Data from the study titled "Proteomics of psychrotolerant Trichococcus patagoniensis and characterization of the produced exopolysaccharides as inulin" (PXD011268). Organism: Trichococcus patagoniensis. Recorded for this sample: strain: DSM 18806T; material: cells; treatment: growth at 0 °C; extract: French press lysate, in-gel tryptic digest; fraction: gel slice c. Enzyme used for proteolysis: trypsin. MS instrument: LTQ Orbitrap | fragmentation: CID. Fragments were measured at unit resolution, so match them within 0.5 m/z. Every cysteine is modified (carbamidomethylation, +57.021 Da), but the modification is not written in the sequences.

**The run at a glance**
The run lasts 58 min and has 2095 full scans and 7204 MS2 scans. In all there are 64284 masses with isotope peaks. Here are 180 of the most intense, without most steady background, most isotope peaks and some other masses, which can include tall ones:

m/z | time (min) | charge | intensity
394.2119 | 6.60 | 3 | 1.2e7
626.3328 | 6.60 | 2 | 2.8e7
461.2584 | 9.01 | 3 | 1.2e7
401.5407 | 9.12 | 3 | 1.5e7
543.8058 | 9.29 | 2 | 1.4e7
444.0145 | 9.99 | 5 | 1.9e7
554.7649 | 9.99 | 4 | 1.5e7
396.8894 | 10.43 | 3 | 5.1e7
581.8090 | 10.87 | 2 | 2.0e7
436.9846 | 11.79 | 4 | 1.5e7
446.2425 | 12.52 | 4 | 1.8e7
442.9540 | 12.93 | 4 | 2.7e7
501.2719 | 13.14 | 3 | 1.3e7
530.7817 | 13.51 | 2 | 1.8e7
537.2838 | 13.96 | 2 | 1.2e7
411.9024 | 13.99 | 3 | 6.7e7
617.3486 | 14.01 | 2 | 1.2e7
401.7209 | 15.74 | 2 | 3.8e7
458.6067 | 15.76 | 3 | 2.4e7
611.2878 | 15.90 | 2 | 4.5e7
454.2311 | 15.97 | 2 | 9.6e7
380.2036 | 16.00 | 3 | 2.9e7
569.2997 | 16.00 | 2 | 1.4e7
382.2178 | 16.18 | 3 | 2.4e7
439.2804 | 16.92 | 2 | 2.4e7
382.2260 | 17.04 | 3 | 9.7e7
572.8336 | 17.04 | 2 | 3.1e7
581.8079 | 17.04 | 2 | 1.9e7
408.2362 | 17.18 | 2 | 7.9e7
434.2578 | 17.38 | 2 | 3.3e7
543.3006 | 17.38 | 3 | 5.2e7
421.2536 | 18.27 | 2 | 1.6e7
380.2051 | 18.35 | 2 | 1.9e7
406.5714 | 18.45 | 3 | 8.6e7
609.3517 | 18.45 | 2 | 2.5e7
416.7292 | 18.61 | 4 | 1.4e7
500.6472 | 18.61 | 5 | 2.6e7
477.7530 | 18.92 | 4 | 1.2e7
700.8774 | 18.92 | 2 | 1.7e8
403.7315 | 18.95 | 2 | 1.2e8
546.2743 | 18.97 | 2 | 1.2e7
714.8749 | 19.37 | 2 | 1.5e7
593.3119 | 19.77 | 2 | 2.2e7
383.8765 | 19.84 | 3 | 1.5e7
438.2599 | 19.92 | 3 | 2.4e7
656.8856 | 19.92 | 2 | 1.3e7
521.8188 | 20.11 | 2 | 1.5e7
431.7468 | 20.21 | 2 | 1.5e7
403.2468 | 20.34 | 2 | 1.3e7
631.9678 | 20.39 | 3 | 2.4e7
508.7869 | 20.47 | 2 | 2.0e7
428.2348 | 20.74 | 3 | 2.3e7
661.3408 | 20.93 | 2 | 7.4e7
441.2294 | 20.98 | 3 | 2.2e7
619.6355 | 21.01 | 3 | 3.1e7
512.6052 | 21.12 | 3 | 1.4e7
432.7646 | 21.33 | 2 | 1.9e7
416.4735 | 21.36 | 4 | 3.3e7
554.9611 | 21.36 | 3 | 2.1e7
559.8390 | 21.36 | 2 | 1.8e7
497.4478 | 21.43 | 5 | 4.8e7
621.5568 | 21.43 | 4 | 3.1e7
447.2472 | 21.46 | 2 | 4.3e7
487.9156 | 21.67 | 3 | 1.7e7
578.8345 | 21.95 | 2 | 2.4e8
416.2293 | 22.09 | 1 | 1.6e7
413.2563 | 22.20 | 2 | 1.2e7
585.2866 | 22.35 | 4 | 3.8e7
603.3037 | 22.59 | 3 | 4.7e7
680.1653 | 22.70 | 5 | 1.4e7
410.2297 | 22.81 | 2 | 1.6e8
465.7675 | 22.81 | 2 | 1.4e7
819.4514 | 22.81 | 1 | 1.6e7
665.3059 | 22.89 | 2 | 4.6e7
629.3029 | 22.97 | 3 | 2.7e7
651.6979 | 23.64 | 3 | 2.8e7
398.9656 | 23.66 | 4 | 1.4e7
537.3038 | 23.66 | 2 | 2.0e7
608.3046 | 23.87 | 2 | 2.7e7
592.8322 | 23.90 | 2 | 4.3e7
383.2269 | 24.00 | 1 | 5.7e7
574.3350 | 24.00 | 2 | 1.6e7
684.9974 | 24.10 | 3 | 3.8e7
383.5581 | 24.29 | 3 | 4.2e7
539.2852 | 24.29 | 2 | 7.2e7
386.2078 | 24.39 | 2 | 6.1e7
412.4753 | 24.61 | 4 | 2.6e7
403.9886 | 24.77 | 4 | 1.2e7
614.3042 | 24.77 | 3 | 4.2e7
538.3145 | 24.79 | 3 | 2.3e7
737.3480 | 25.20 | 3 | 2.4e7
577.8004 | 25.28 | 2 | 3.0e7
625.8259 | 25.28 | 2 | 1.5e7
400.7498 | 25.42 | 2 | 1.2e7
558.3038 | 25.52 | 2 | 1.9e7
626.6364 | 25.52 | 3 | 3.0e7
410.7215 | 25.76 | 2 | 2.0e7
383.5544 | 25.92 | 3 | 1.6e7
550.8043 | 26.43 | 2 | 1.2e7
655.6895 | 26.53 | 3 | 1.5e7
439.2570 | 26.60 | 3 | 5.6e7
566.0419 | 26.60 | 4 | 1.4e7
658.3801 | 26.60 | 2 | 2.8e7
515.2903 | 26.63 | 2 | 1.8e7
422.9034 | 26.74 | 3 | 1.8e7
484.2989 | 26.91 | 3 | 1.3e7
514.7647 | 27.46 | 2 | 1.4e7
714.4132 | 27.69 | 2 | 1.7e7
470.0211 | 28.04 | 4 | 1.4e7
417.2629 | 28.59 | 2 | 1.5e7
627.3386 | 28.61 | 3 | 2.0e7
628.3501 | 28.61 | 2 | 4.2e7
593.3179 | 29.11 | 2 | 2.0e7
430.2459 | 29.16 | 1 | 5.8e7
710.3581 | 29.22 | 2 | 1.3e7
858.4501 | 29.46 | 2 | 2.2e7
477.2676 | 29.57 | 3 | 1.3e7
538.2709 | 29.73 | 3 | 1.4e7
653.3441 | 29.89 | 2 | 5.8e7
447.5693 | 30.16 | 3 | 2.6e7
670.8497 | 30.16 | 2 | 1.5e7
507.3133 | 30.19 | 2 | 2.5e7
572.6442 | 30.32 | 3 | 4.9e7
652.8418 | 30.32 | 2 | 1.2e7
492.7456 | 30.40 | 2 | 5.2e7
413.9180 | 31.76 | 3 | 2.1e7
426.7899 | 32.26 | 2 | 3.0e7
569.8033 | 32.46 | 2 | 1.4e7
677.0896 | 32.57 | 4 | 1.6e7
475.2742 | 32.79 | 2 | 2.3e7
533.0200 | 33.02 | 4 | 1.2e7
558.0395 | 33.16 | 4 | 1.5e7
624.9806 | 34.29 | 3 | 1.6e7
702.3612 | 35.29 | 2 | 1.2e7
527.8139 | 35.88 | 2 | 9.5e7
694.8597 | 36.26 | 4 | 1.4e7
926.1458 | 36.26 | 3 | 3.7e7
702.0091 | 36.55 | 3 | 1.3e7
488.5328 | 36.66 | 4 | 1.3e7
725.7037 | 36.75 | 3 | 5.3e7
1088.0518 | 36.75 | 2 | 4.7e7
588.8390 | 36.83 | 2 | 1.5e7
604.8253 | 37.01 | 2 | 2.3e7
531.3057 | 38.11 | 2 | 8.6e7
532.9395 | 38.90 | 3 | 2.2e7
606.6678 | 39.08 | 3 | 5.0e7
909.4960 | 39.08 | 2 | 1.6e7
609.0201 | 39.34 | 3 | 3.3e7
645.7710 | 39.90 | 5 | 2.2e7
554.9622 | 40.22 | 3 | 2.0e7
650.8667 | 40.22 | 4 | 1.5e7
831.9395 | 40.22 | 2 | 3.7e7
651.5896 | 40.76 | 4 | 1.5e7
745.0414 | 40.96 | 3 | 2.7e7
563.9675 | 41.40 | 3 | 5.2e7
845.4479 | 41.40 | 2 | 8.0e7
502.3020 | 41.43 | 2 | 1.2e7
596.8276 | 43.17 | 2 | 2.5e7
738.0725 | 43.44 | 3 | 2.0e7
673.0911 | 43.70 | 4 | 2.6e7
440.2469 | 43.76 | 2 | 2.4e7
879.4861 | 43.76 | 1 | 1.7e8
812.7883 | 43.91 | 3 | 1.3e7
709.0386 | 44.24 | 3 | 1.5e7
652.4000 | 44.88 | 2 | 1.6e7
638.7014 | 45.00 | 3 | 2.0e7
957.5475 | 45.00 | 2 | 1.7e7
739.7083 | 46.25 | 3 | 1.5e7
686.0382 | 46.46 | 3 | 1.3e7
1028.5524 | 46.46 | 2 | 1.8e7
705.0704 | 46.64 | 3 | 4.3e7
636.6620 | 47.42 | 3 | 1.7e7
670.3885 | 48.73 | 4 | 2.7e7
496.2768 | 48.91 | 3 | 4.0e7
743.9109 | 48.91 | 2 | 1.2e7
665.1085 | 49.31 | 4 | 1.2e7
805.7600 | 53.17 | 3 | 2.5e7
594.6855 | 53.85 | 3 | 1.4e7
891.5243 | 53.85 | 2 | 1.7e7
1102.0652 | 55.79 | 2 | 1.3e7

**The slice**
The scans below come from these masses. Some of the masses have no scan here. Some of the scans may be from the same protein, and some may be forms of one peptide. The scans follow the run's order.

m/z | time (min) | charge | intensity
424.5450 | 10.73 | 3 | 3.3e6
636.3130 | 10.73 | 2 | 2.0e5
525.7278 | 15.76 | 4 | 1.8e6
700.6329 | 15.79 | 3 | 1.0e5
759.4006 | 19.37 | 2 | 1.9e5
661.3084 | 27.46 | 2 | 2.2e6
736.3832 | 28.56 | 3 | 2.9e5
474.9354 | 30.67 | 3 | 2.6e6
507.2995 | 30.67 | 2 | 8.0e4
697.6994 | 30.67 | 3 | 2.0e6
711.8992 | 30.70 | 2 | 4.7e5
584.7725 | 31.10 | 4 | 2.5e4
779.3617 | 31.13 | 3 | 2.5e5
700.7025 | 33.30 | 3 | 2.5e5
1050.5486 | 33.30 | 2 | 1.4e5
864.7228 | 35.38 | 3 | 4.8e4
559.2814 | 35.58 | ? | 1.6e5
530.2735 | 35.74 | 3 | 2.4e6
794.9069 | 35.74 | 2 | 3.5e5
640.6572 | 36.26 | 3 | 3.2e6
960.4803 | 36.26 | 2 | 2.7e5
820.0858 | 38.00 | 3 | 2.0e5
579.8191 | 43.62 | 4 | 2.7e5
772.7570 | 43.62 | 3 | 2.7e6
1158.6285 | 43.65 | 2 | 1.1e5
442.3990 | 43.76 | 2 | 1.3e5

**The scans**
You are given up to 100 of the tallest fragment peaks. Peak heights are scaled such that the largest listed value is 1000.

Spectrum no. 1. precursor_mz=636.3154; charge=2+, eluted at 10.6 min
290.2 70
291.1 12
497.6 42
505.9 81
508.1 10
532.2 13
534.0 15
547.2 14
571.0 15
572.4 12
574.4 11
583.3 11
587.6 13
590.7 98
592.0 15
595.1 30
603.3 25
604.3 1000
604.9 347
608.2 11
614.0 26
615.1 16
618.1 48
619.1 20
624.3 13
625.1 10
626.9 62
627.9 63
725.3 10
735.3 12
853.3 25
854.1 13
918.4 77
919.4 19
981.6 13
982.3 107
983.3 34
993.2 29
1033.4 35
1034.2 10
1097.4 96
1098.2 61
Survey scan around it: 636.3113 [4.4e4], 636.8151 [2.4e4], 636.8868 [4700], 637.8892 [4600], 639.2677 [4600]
Leading candidate: M[Oxidation]NPPLRGAEDR
Posterior probability: 99%
Fragment annotation: y(2) (290.2) | y(9)++ (505.9) | b(8) (853.3) | b(9) (982.3) | b(10) (1097.4) | b(8) M+1 (854.1) | b(9) M+1 (983.3) | b(10) M+1 (1098.2)

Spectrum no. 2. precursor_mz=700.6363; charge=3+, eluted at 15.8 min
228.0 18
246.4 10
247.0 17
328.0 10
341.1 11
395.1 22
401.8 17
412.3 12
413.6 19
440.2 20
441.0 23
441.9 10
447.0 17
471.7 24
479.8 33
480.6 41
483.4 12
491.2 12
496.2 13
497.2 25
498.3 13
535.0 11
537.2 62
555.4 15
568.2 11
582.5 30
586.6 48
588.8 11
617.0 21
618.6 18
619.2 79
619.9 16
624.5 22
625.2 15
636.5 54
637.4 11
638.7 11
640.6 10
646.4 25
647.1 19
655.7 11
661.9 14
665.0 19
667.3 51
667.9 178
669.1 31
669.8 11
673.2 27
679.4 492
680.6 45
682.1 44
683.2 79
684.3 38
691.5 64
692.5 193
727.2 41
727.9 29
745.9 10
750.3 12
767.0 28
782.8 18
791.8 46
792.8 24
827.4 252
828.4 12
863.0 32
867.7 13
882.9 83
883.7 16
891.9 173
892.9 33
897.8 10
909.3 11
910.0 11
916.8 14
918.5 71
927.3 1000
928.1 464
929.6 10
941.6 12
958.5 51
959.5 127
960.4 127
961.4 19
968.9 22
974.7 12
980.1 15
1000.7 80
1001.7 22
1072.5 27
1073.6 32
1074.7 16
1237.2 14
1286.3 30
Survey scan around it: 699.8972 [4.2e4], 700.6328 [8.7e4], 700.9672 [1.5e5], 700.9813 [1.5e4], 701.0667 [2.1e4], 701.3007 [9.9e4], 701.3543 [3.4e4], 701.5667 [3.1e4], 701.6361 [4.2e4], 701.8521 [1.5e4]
Leading candidate: VM[Oxidation]AEAETDEKCHDYVMR
Posterior probability: 99%
Fragment annotation: y(5) (683.2) | y(11)++ (727.2) | y(12)++ (791.8) | y(13)++ (827.4) | y(14)++ (891.9) | y(15)++ (927.3) | b(13)++ (767.0) | y(14)-H2O++ (882.9) | y(16)+++ or y(10)-H2O++ (667.9) | y(5) M+1 (684.3)

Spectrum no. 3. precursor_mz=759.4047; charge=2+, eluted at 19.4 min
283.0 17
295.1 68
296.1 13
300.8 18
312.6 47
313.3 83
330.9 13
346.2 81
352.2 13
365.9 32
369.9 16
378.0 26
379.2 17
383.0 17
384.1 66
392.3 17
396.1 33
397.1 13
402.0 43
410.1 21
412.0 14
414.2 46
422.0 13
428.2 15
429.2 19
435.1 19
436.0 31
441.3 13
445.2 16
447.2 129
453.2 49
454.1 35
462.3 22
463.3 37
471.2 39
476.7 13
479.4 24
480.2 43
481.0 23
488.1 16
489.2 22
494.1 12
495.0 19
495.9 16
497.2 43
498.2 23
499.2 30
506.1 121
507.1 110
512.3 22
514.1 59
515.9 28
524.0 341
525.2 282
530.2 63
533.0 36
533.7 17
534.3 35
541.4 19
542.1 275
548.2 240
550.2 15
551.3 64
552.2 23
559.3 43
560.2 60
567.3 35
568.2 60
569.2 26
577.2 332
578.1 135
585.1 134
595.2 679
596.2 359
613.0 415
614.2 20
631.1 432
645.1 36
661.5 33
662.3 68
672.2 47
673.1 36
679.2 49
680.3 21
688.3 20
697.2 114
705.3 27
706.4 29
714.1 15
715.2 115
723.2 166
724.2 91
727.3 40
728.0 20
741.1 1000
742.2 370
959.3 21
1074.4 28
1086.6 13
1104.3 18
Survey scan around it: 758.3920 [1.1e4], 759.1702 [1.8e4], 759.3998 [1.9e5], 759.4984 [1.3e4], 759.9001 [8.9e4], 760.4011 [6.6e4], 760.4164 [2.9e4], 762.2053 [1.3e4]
Leading candidate: VSEKDGVM[Oxidation]EIPAVK
Posterior probability: 85%
Fragment annotation: y(4) (414.2) | y(10) (1074.4) | b(5) (559.3) | b(7) (715.2) | b(5)-NH3 (542.1) | b(7)-H2O (697.2)

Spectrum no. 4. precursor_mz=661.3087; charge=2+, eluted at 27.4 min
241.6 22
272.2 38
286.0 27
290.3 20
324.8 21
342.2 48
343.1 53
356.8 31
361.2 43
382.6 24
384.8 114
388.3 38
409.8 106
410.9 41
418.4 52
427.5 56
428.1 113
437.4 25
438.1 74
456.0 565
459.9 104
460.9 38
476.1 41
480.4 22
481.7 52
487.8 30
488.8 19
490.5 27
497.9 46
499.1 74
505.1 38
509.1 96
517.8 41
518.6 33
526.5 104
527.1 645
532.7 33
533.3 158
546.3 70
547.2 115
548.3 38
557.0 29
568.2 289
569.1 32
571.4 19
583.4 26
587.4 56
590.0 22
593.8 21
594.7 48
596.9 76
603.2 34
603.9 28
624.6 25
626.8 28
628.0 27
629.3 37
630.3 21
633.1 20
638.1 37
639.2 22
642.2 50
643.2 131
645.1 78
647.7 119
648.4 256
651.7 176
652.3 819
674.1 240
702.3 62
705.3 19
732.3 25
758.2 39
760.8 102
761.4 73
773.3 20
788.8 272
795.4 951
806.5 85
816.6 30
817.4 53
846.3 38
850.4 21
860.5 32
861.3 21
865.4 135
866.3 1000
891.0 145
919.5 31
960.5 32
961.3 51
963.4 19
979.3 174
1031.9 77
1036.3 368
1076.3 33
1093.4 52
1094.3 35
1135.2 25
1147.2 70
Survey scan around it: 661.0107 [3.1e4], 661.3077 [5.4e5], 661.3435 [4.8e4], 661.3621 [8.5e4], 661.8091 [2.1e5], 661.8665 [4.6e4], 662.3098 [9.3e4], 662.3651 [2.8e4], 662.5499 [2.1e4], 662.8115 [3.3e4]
Leading candidate: ADVGLAFDGDADR
Posterior probability: 99%
Fragment annotation: y(3) (361.2) | y(4) (476.1) | y(5) (533.3) | y(6) (648.4) | y(7) (795.4) | y(8) (866.3) | y(9) (979.3) | y(10) (1036.3) | y(11)++ (568.2) | b(3) (286.0) | b(5) (456.0) | b(6) (527.1) | b(7) (674.1) | b(9) (846.3) | b(5)-H2O (438.1) | b(6)-H2O (509.1) | a(5) (428.1) | precursor-H2O++ (652.3)

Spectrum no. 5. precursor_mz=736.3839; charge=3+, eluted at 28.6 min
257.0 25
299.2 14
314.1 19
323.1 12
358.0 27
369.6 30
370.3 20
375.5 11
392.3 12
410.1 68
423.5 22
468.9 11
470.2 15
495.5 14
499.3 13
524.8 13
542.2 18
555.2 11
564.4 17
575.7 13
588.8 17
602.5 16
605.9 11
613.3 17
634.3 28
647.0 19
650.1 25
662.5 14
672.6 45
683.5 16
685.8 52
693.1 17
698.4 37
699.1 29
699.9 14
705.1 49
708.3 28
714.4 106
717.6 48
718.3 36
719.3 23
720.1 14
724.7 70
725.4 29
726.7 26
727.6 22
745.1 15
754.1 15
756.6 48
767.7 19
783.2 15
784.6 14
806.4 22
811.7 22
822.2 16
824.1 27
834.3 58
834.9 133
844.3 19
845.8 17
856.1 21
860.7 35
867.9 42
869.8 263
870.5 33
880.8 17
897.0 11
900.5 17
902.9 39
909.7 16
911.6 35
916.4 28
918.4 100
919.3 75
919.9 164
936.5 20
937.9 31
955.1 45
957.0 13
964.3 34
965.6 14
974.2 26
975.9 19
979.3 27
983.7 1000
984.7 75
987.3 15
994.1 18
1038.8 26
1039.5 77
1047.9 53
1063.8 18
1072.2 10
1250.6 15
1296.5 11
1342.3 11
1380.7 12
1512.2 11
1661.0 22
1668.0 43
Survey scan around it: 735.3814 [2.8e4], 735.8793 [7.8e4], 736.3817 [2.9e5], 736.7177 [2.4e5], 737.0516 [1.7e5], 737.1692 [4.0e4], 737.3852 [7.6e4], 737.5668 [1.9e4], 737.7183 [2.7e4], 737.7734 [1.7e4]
Leading candidate: IQGAVAGVMISASHNPAGDNGIK
Posterior probability: 99%
Fragment annotation: y(13)++ (634.3) | y(15)++ (756.6) | y(17) (1668.0) | y(17)++ (834.9) | y(18)++ (869.8) | y(19)++ (919.9) | y(20)++ (955.1) | y(21)++ (983.7)

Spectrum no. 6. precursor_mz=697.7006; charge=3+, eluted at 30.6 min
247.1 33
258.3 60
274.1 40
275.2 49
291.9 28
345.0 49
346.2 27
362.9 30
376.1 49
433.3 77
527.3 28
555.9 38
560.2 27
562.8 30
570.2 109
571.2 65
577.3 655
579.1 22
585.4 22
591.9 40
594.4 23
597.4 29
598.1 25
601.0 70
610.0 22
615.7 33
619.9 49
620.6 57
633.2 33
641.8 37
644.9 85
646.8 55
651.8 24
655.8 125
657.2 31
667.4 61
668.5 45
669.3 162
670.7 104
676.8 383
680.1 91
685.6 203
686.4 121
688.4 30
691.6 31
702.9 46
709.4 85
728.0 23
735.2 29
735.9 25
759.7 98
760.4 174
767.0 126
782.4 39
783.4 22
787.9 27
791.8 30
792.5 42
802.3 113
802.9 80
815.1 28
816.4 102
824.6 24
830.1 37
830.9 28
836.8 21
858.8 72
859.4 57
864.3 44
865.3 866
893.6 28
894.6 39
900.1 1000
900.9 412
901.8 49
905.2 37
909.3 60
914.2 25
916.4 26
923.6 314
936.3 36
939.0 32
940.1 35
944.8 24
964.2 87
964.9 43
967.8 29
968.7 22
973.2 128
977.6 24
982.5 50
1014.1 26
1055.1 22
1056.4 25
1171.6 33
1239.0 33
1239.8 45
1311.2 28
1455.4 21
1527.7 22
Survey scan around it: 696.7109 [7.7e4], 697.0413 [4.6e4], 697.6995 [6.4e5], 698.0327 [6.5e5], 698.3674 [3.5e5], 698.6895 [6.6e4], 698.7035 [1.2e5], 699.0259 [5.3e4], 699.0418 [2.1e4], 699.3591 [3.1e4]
Leading candidate: QYAPITENLRSDVLTDQK
Posterior probability: 99%
Fragment annotation: y(11)++ (644.9) | y(12)++ (709.4) | y(13)++ (760.4) | y(14)++ (816.4) | y(15)++ (865.3) | y(15)+++ (577.3) | b(2)-H2O (274.1) | b(17)-H2O++ (964.2) | b(16)-H2O++ or y(16)++ (900.1) | b(17)++ or y(17)-H2O++ (973.2)

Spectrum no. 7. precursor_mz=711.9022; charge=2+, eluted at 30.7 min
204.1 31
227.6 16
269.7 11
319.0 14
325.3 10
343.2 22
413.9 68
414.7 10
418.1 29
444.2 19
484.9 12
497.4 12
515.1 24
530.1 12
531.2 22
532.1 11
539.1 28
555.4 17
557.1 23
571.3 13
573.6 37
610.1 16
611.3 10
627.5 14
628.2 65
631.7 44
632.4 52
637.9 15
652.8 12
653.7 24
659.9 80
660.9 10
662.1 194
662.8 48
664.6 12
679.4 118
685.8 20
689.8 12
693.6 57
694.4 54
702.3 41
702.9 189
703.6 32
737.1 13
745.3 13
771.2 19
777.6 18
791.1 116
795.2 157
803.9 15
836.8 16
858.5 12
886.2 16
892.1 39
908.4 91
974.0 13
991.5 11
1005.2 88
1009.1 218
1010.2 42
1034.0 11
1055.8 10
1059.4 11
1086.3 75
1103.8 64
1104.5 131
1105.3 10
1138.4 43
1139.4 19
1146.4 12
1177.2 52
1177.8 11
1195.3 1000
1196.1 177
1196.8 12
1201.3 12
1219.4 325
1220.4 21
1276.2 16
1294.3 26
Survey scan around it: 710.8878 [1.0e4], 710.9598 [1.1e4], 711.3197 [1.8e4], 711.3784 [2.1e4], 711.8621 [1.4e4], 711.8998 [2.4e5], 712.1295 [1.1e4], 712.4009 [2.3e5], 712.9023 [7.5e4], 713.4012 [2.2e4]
Leading candidate: VKGETLYTLVDGK
Posterior probability: 99%
Fragment annotation: y(2) (204.1) | y(4) (418.1) | y(5) (531.2) | y(7) (795.2) | y(8) (908.4) | y(9) (1009.1) | y(10) (1138.4) | y(11) (1195.3) | y(12)++ (662.1) | b(4) (413.9) | b(5) (515.1) | b(6) (628.2) | b(7) (791.1) | b(8) (892.1) | b(9) (1005.2) | b(10) (1104.5) | b(11) (1219.4) | b(10)-H2O (1086.3) | precursor-H2O++ (702.9) | b(4) M+1 (414.7) | y(5) M+1 (532.1) | y(9) M+1 (1010.2) | b(10) M+1 (1105.3) | y(10) M+1 (1139.4) | y(11) M+1 (1196.1) | b(11) M+1 (1220.4)

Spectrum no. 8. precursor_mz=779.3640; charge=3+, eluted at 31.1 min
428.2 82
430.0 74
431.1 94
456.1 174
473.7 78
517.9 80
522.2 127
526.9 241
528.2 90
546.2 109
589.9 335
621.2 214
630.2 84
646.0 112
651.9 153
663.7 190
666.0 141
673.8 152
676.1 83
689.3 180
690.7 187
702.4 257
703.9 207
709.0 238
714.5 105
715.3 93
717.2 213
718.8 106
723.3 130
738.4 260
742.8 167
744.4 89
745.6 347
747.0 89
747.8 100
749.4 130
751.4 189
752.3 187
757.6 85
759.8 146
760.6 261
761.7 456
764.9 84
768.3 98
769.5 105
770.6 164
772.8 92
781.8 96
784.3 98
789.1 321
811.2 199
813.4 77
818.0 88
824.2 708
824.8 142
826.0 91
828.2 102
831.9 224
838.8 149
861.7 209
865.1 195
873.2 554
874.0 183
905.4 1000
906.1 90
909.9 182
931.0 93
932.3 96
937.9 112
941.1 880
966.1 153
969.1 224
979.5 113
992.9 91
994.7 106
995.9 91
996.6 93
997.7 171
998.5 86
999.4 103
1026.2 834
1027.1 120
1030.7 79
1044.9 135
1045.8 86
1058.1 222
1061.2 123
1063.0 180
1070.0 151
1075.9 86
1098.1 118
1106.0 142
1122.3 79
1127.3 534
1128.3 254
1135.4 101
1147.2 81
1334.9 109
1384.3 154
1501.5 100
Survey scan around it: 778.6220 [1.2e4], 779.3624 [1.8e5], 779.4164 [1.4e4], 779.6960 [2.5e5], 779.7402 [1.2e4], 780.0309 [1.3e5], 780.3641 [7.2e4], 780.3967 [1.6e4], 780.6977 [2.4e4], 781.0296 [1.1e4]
Leading candidate: ADVGLAFDGDADRCIAVDENGR
Posterior probability: 99%
Fragment annotation: y(5) (589.9) | y(8) (873.2) | y(13)++ (745.6) | y(15)++ (831.9) | y(16)++ (905.4) | y(17)++ (941.1) | y(19)++ (1026.2) | b(5) (456.1) | b(6) (526.9) | b(12) (1147.2) | b(16)++ (824.2) | b(19)++ (995.9) | b(8) or b(15)++ (789.1) | y(8) M+1 (874.0)

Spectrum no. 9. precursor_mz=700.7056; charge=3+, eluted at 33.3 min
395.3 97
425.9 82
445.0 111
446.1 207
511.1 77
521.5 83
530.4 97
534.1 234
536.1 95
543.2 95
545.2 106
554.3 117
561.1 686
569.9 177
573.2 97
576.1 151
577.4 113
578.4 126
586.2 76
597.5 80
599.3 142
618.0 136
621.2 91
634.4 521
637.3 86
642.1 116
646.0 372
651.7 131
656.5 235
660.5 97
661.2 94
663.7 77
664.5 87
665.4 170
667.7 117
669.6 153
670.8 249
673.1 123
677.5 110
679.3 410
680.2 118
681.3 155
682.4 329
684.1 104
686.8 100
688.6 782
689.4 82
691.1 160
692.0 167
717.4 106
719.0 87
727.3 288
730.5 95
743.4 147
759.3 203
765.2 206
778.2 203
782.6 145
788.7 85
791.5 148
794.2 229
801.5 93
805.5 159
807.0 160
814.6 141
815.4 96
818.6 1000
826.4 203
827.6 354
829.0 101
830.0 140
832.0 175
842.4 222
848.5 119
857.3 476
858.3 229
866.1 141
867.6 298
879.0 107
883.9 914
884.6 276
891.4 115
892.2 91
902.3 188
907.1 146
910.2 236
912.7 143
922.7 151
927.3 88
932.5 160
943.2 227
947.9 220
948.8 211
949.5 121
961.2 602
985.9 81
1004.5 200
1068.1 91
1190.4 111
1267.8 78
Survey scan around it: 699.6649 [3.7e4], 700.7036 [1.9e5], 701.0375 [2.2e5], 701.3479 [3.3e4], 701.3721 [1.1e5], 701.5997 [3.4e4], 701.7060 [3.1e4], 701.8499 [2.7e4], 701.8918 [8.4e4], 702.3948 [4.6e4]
Leading candidate: IAAIGQDLQGTAEDATVIDAK
Posterior probability: 99%
Fragment annotation: y(4) (446.1) | y(5) (545.2) | y(6) (646.0) | y(8) (832.0) | y(9) (961.2) | y(12) (1190.4) | y(18)++ (922.7) | b(9) (910.2) | b(13)++ (634.4) | b(16)++ (778.2) | b(17)++ (827.6) | b(6)-H2O (536.1) | b(12)-H2O++ (561.1) | b(17)-H2O++ (818.6)

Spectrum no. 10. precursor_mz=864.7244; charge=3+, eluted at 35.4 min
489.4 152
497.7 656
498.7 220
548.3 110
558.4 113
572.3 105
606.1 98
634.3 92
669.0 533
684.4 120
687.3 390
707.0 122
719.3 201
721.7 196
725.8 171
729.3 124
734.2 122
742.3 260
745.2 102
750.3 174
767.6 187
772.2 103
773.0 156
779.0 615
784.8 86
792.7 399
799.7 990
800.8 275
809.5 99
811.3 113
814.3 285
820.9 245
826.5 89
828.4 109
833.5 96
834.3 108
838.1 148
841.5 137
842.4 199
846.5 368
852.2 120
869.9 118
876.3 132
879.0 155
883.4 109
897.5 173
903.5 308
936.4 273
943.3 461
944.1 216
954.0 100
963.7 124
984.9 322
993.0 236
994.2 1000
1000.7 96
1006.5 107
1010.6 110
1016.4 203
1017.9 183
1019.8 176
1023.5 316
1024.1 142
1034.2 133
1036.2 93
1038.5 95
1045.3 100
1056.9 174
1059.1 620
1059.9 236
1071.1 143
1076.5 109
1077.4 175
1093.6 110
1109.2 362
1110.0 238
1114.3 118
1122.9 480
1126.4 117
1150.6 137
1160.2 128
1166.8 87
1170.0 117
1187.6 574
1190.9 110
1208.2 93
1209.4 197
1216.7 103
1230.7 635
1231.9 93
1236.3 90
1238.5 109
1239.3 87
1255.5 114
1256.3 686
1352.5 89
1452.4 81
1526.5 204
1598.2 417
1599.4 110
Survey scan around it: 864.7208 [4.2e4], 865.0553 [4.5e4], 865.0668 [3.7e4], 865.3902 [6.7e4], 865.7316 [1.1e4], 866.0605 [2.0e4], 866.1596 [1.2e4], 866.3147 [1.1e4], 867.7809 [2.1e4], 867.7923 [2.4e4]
Leading candidate: MSEQACEEAGYKVDPEVSM[Oxidation]IFR
Posterior probability: 99%
Fragment annotation: y(5) (669.0) | y(8) (994.2) | y(8)++ (497.7) | y(9) (1109.2) | y(10) (1208.2) | y(13)++ (779.0) | y(14)++ (814.3) | y(15)++ (879.0) | y(16)++ (943.3) | y(17)++ (1023.5) | y(18)++ (1059.1) | y(19)++ (1122.9) | y(20)++ (1187.6) | y(21)++ (1230.7) | b(6) (707.0) | b(9) (1036.2) | b(11) (1256.3) | b(13)++ (742.3) | b(14) (1598.2) | b(14)++ (799.7) | b(21)++ (1209.4)

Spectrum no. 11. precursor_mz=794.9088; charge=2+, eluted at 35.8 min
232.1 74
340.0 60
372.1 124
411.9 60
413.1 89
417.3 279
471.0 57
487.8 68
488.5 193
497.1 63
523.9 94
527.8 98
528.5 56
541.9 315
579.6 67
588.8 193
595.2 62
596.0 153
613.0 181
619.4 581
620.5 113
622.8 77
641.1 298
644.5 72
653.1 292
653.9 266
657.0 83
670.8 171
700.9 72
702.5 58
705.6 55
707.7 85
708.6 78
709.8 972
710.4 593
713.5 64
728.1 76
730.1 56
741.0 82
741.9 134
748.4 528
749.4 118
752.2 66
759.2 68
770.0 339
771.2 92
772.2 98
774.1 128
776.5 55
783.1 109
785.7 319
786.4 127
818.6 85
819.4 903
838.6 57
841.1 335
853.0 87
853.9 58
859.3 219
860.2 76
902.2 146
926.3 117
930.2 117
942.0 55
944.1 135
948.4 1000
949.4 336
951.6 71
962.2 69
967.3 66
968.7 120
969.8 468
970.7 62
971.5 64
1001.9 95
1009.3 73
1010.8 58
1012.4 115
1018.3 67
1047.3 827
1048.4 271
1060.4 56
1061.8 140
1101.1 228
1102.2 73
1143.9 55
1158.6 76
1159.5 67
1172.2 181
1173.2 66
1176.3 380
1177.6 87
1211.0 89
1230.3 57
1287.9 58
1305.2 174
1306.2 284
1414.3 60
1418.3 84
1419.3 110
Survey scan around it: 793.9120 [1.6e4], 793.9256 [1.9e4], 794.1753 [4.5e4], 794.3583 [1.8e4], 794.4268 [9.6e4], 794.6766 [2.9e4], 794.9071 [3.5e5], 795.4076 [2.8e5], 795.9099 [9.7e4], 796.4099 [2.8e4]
Leading candidate: AVIEEVEAEMAGKGR
Posterior probability: 99%
Fragment annotation: y(2) (232.1) | y(4) (417.3) | y(6) (619.4) | y(7) (748.4) | y(8) (819.4) | y(9) (948.4) | y(10) (1047.3) | y(11) (1176.3) | y(11)++ (588.8) | y(12)++ (653.1) | y(13) (1418.3) | y(13)++ (709.8) | y(14)++ (759.2) | b(4) (413.1) | b(5) (541.9) | b(6) (641.1) | b(7) (770.0) | b(8) (841.1) | b(11) (1172.2) | b(14)++ (707.7) | y(5)-NH3 (471.0) | y(7)-H2O (730.1) | y(9)-H2O (930.2) | b(7)-H2O (752.2) | b(5)-H2O or y(10)++ (523.9) | precursor-H2O++ (785.7) | y(6) M+1 (620.5) | y(7) M+1 (749.4) | b(7) M+1 (771.2) | y(9) M+1 (949.4) | y(10) M+1 (1048.4) | b(11) M+1 (1173.2)

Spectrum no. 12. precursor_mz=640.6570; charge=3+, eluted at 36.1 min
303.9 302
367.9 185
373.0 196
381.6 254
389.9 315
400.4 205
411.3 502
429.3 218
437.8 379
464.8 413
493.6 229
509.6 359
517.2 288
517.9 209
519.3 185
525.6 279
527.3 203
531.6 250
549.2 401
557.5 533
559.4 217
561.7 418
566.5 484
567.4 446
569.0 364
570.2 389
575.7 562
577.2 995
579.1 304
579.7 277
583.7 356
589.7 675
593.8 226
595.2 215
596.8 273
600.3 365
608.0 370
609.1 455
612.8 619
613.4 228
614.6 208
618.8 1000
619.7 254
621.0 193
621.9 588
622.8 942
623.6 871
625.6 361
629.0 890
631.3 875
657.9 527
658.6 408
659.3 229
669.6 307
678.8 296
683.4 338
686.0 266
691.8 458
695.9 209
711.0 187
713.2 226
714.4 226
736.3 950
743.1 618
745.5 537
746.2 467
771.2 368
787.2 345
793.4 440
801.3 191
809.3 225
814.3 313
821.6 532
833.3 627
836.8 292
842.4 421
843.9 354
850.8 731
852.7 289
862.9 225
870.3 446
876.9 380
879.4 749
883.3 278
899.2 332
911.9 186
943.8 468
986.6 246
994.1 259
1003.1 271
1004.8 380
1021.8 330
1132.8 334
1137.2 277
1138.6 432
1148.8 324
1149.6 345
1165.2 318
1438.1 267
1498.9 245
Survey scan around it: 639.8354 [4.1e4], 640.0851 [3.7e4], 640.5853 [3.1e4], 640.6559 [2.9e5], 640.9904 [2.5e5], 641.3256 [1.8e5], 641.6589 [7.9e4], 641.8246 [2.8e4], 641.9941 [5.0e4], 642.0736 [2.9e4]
Leading candidate: YGNNDDRADQIGIDLLK
Posterior probability: 98%
Fragment annotation: y(6) (658.6) | y(12)++ (678.8) | y(13)++ (736.3) | y(14)++ (793.4) | y(15)++ (850.8) | y(16)++ (879.4) | b(10)++ (575.7)

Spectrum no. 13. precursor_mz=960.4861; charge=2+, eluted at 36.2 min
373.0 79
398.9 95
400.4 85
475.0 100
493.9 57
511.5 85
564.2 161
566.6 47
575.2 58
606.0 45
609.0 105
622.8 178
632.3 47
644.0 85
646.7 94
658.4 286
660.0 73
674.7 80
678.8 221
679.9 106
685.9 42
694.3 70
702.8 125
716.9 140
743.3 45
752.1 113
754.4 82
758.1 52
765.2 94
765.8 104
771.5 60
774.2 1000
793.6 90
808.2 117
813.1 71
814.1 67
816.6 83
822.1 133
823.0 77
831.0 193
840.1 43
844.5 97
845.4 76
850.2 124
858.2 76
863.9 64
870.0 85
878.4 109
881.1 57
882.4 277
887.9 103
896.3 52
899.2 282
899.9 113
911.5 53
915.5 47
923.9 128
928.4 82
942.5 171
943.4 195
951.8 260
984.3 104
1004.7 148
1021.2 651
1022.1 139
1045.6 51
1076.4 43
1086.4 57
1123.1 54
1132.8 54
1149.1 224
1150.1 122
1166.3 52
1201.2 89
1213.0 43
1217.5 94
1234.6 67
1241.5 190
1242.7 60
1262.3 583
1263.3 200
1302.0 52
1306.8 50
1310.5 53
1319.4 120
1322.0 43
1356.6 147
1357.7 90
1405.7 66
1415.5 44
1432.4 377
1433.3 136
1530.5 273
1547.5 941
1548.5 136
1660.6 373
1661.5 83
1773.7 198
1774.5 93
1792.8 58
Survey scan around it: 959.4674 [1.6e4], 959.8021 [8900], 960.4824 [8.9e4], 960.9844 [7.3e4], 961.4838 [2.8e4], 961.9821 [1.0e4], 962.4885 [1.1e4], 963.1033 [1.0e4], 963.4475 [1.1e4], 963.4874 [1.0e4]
Leading candidate: YGNNDDRADQIGIDLLK
Posterior probability: 99%
Fragment annotation: y(3) (373.0) | y(7) (771.5) | y(11) (1241.5) | y(12) (1356.6) | y(12)++ (678.8) | y(15)++ (850.2) | b(9) (1021.2) | b(11) (1262.3) | b(12) (1319.4) | b(13) (1432.4) | b(13)++ (716.9) | b(14) (1547.5) | b(14)++ (774.2) | b(15) (1660.6) | b(16) (1773.7) | b(13)-NH3 (1415.5) | b(14)-NH3 (1530.5) | b(9) M+1 (1022.1) | b(11) M+1 (1263.3) | y(12) M+1 (1357.7) | b(13) M+1 (1433.3) | b(14) M+1 (1548.5) | b(15) M+1 (1661.5) | b(16) M+1 (1774.5)

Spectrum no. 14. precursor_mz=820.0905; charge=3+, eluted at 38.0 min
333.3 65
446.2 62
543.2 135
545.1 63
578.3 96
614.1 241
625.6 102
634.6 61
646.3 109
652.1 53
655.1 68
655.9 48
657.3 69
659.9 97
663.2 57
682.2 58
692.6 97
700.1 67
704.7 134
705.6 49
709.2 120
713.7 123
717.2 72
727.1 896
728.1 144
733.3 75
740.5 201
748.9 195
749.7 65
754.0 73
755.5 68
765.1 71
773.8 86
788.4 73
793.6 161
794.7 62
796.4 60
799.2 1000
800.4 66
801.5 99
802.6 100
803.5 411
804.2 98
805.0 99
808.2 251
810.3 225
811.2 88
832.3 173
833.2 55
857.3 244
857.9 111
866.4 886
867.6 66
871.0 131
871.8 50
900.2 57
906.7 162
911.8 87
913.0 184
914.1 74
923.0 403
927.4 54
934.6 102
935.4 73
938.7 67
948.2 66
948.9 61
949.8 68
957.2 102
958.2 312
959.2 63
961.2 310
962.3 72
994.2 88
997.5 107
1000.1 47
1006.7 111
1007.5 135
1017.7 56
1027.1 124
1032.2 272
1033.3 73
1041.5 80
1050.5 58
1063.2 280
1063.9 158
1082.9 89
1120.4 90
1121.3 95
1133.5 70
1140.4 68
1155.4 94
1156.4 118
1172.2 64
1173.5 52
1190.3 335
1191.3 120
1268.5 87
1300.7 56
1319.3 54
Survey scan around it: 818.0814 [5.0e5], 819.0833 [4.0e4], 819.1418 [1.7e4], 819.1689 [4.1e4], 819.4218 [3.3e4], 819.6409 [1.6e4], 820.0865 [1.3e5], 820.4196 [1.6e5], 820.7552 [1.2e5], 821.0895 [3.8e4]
Relative to scan 9, this peptide measures about 358.15 Da heavier. Recurring here: scan 9's y(4), y(5), y(6), y(8), y(9), y(12) and y(18)++. Moved by the same mass, divided by the ion's charge: scan 9's b(9) to 1268.5 (b(12) here), b(16)++ to 957.2 (b(19)++ here), b(17)++ to 1006.7 (b(20)++ here).
Leading candidate: DDKIAAIGQDLQGTAEDATVIDAK
Posterior probability: 99%
Fragment annotation: y(4) (446.2) | y(5) (545.1) | y(6) (646.3) | y(7) (717.2) | y(8) (832.3) | y(9) (961.2) | y(10) (1032.2) | y(11) (1133.5) | y(12) (1190.3) | y(13)++ (659.9) | y(15)++ (773.8) | y(17)++ (866.4) | y(18)++ (923.0) | y(19)++ (958.2) | y(20)++ (994.2) | y(21)++ (1050.5) | b(5) (543.2) | b(6) (614.1) | b(7) (727.1) | b(11) (1140.4) | b(12) (1268.5) | b(12)++ (634.6) | b(13)++ (663.2) | b(14)++ (713.7) | b(18)++ (906.7) | b(19)++ (957.2) | b(20)++ (1006.7) | b(21)++ (1063.2) | b(22)++ (1121.3) | b(23)++ (1156.4) | b(7)-H2O (709.2) | b(12)-H2O++ (625.6) | b(14)-H2O++ (704.7) | b(7) M+1 (728.1) | y(8) M+1 (833.2) | y(9) M+1 (962.3) | y(10) M+1 (1033.3) | y(12) M+1 (1191.3)

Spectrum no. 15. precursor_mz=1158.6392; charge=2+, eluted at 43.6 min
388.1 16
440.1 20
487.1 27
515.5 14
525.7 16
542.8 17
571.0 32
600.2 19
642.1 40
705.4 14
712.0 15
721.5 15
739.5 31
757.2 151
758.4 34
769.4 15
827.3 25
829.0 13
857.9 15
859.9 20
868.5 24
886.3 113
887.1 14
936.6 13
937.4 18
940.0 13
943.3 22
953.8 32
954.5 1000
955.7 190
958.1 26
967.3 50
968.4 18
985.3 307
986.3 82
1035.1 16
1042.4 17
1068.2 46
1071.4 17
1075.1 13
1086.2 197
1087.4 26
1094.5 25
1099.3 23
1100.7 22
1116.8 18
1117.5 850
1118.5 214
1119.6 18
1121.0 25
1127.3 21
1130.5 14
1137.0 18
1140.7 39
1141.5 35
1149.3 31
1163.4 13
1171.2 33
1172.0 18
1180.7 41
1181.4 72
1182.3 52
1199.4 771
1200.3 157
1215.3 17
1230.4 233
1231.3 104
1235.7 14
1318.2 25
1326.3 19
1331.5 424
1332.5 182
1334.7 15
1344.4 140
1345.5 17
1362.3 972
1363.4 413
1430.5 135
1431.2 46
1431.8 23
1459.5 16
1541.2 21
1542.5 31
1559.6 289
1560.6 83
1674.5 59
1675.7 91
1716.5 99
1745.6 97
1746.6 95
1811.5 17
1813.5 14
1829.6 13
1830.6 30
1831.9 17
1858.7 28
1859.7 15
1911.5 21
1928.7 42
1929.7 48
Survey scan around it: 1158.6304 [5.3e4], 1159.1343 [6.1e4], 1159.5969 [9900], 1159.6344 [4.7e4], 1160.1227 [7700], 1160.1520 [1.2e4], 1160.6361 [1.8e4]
Leading candidate: KLSELADEVTLYPQELVNVR
Posterior probability: 99%
Fragment annotation: y(4) (487.1) | y(8) (954.5) | y(9) (1117.5) | y(10) (1230.4) | y(11) (1331.5) | y(12) (1430.5) | y(13) (1559.6) | y(14) (1674.5) | y(15) (1745.6) | y(16) (1858.7) | y(19)++ (1094.5) | b(5) (571.0) | b(6) (642.1) | b(7) (757.2) | b(8) (886.3) | b(9) (985.3) | b(10) (1086.2) | b(11) (1199.4) | b(12) (1362.3) | b(15) (1716.5) | b(17) (1928.7) | y(9)-H2O (1099.3) | y(13)-NH3 (1542.5) | b(9)-H2O (967.3) | b(10)-H2O (1068.2) | b(11)-H2O (1181.4) | b(12)-H2O (1344.4) | b(7) M+1 (758.4) | y(8) M+1 (955.7) | b(9) M+1 (986.3) | b(10) M+1 (1087.4) | y(9) M+1 (1118.5) | b(11) M+1 (1200.3) | y(10) M+1 (1231.3) | y(11) M+1 (1332.5) | b(12) M+1 (1363.4) | y(13) M+1 (1560.6) | y(15) M+1 (1746.6) | y(16) M+1 (1859.7) | b(17) M+1 (1929.7)

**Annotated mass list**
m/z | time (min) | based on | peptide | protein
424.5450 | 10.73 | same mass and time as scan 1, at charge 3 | M[Oxidation]NPPLRGAEDR | pyrC
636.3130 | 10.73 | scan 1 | M[Oxidation]NPPLRGAEDR | pyrC
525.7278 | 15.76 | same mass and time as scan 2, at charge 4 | VM[Oxidation]AEAETDEKCHDYVMR | glmM
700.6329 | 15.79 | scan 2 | VM[Oxidation]AEAETDEKCHDYVMR | glmM
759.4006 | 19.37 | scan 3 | VSEKDGVM[Oxidation]EIPAVK | glmM
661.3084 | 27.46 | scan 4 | ADVGLAFDGDADR | glmM
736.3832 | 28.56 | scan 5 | IQGAVAGVMISASHNPAGDNGIK | glmM
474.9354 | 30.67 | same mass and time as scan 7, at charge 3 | VKGETLYTLVDGK | pyrC
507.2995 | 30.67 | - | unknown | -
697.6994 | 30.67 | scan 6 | QYAPITENLRSDVLTDQK | pyrC
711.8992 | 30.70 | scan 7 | VKGETLYTLVDGK | pyrC
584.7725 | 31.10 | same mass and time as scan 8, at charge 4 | ADVGLAFDGDADRCIAVDENGR | glmM
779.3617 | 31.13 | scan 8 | ADVGLAFDGDADRCIAVDENGR | glmM
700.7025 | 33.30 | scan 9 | IAAIGQDLQGTAEDATVIDAK | pyrC
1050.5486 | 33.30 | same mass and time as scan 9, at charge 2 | IAAIGQDLQGTAEDATVIDAK | pyrC
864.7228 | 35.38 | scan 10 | MSEQACEEAGYKVDPEVSM[Oxidation]IFR | Formate acetyltransferase (A0A2T5IKY9)
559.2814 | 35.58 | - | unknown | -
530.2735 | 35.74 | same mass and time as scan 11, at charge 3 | AVIEEVEAEMAGKGR | glmM
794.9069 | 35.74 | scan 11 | AVIEEVEAEMAGKGR | glmM
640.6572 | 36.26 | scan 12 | YGNNDDRADQIGIDLLK | Formate acetyltransferase (A0A2T5IKY9)
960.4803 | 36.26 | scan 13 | YGNNDDRADQIGIDLLK | Formate acetyltransferase (A0A2T5IKY9)
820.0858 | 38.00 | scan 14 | DDKIAAIGQDLQGTAEDATVIDAK | pyrC
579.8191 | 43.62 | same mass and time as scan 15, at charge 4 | KLSELADEVTLYPQELVNVR | glmM
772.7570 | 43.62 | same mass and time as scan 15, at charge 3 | KLSELADEVTLYPQELVNVR | glmM
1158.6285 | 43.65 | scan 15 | KLSELADEVTLYPQELVNVR | glmM
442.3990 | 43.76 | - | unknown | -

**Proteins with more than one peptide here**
- Scans 1, 6, 7, 9 and 14: 5 peptides of Dihydroorotase (pyrC, A0A2T5IL28). These scans cover residues 26-49, 123-140, 278-288 and 408-420 of its 425 residues.
- Scans 2, 3, 4, 5, 8, 11 and 15: 7 peptides of Phosphoglucosamine mutase (glmM, A0A2T5INY0). These scans cover residues 91-113, 236-257, 361-409 and 423-439 of its 450 residues.
- Scans 10, 12 and 13: 2 peptides of Formate acetyltransferase (C8U37_10827, A0A2T5IKY9). These scans cover residues 110-131 and 554-570 of its 742 residues.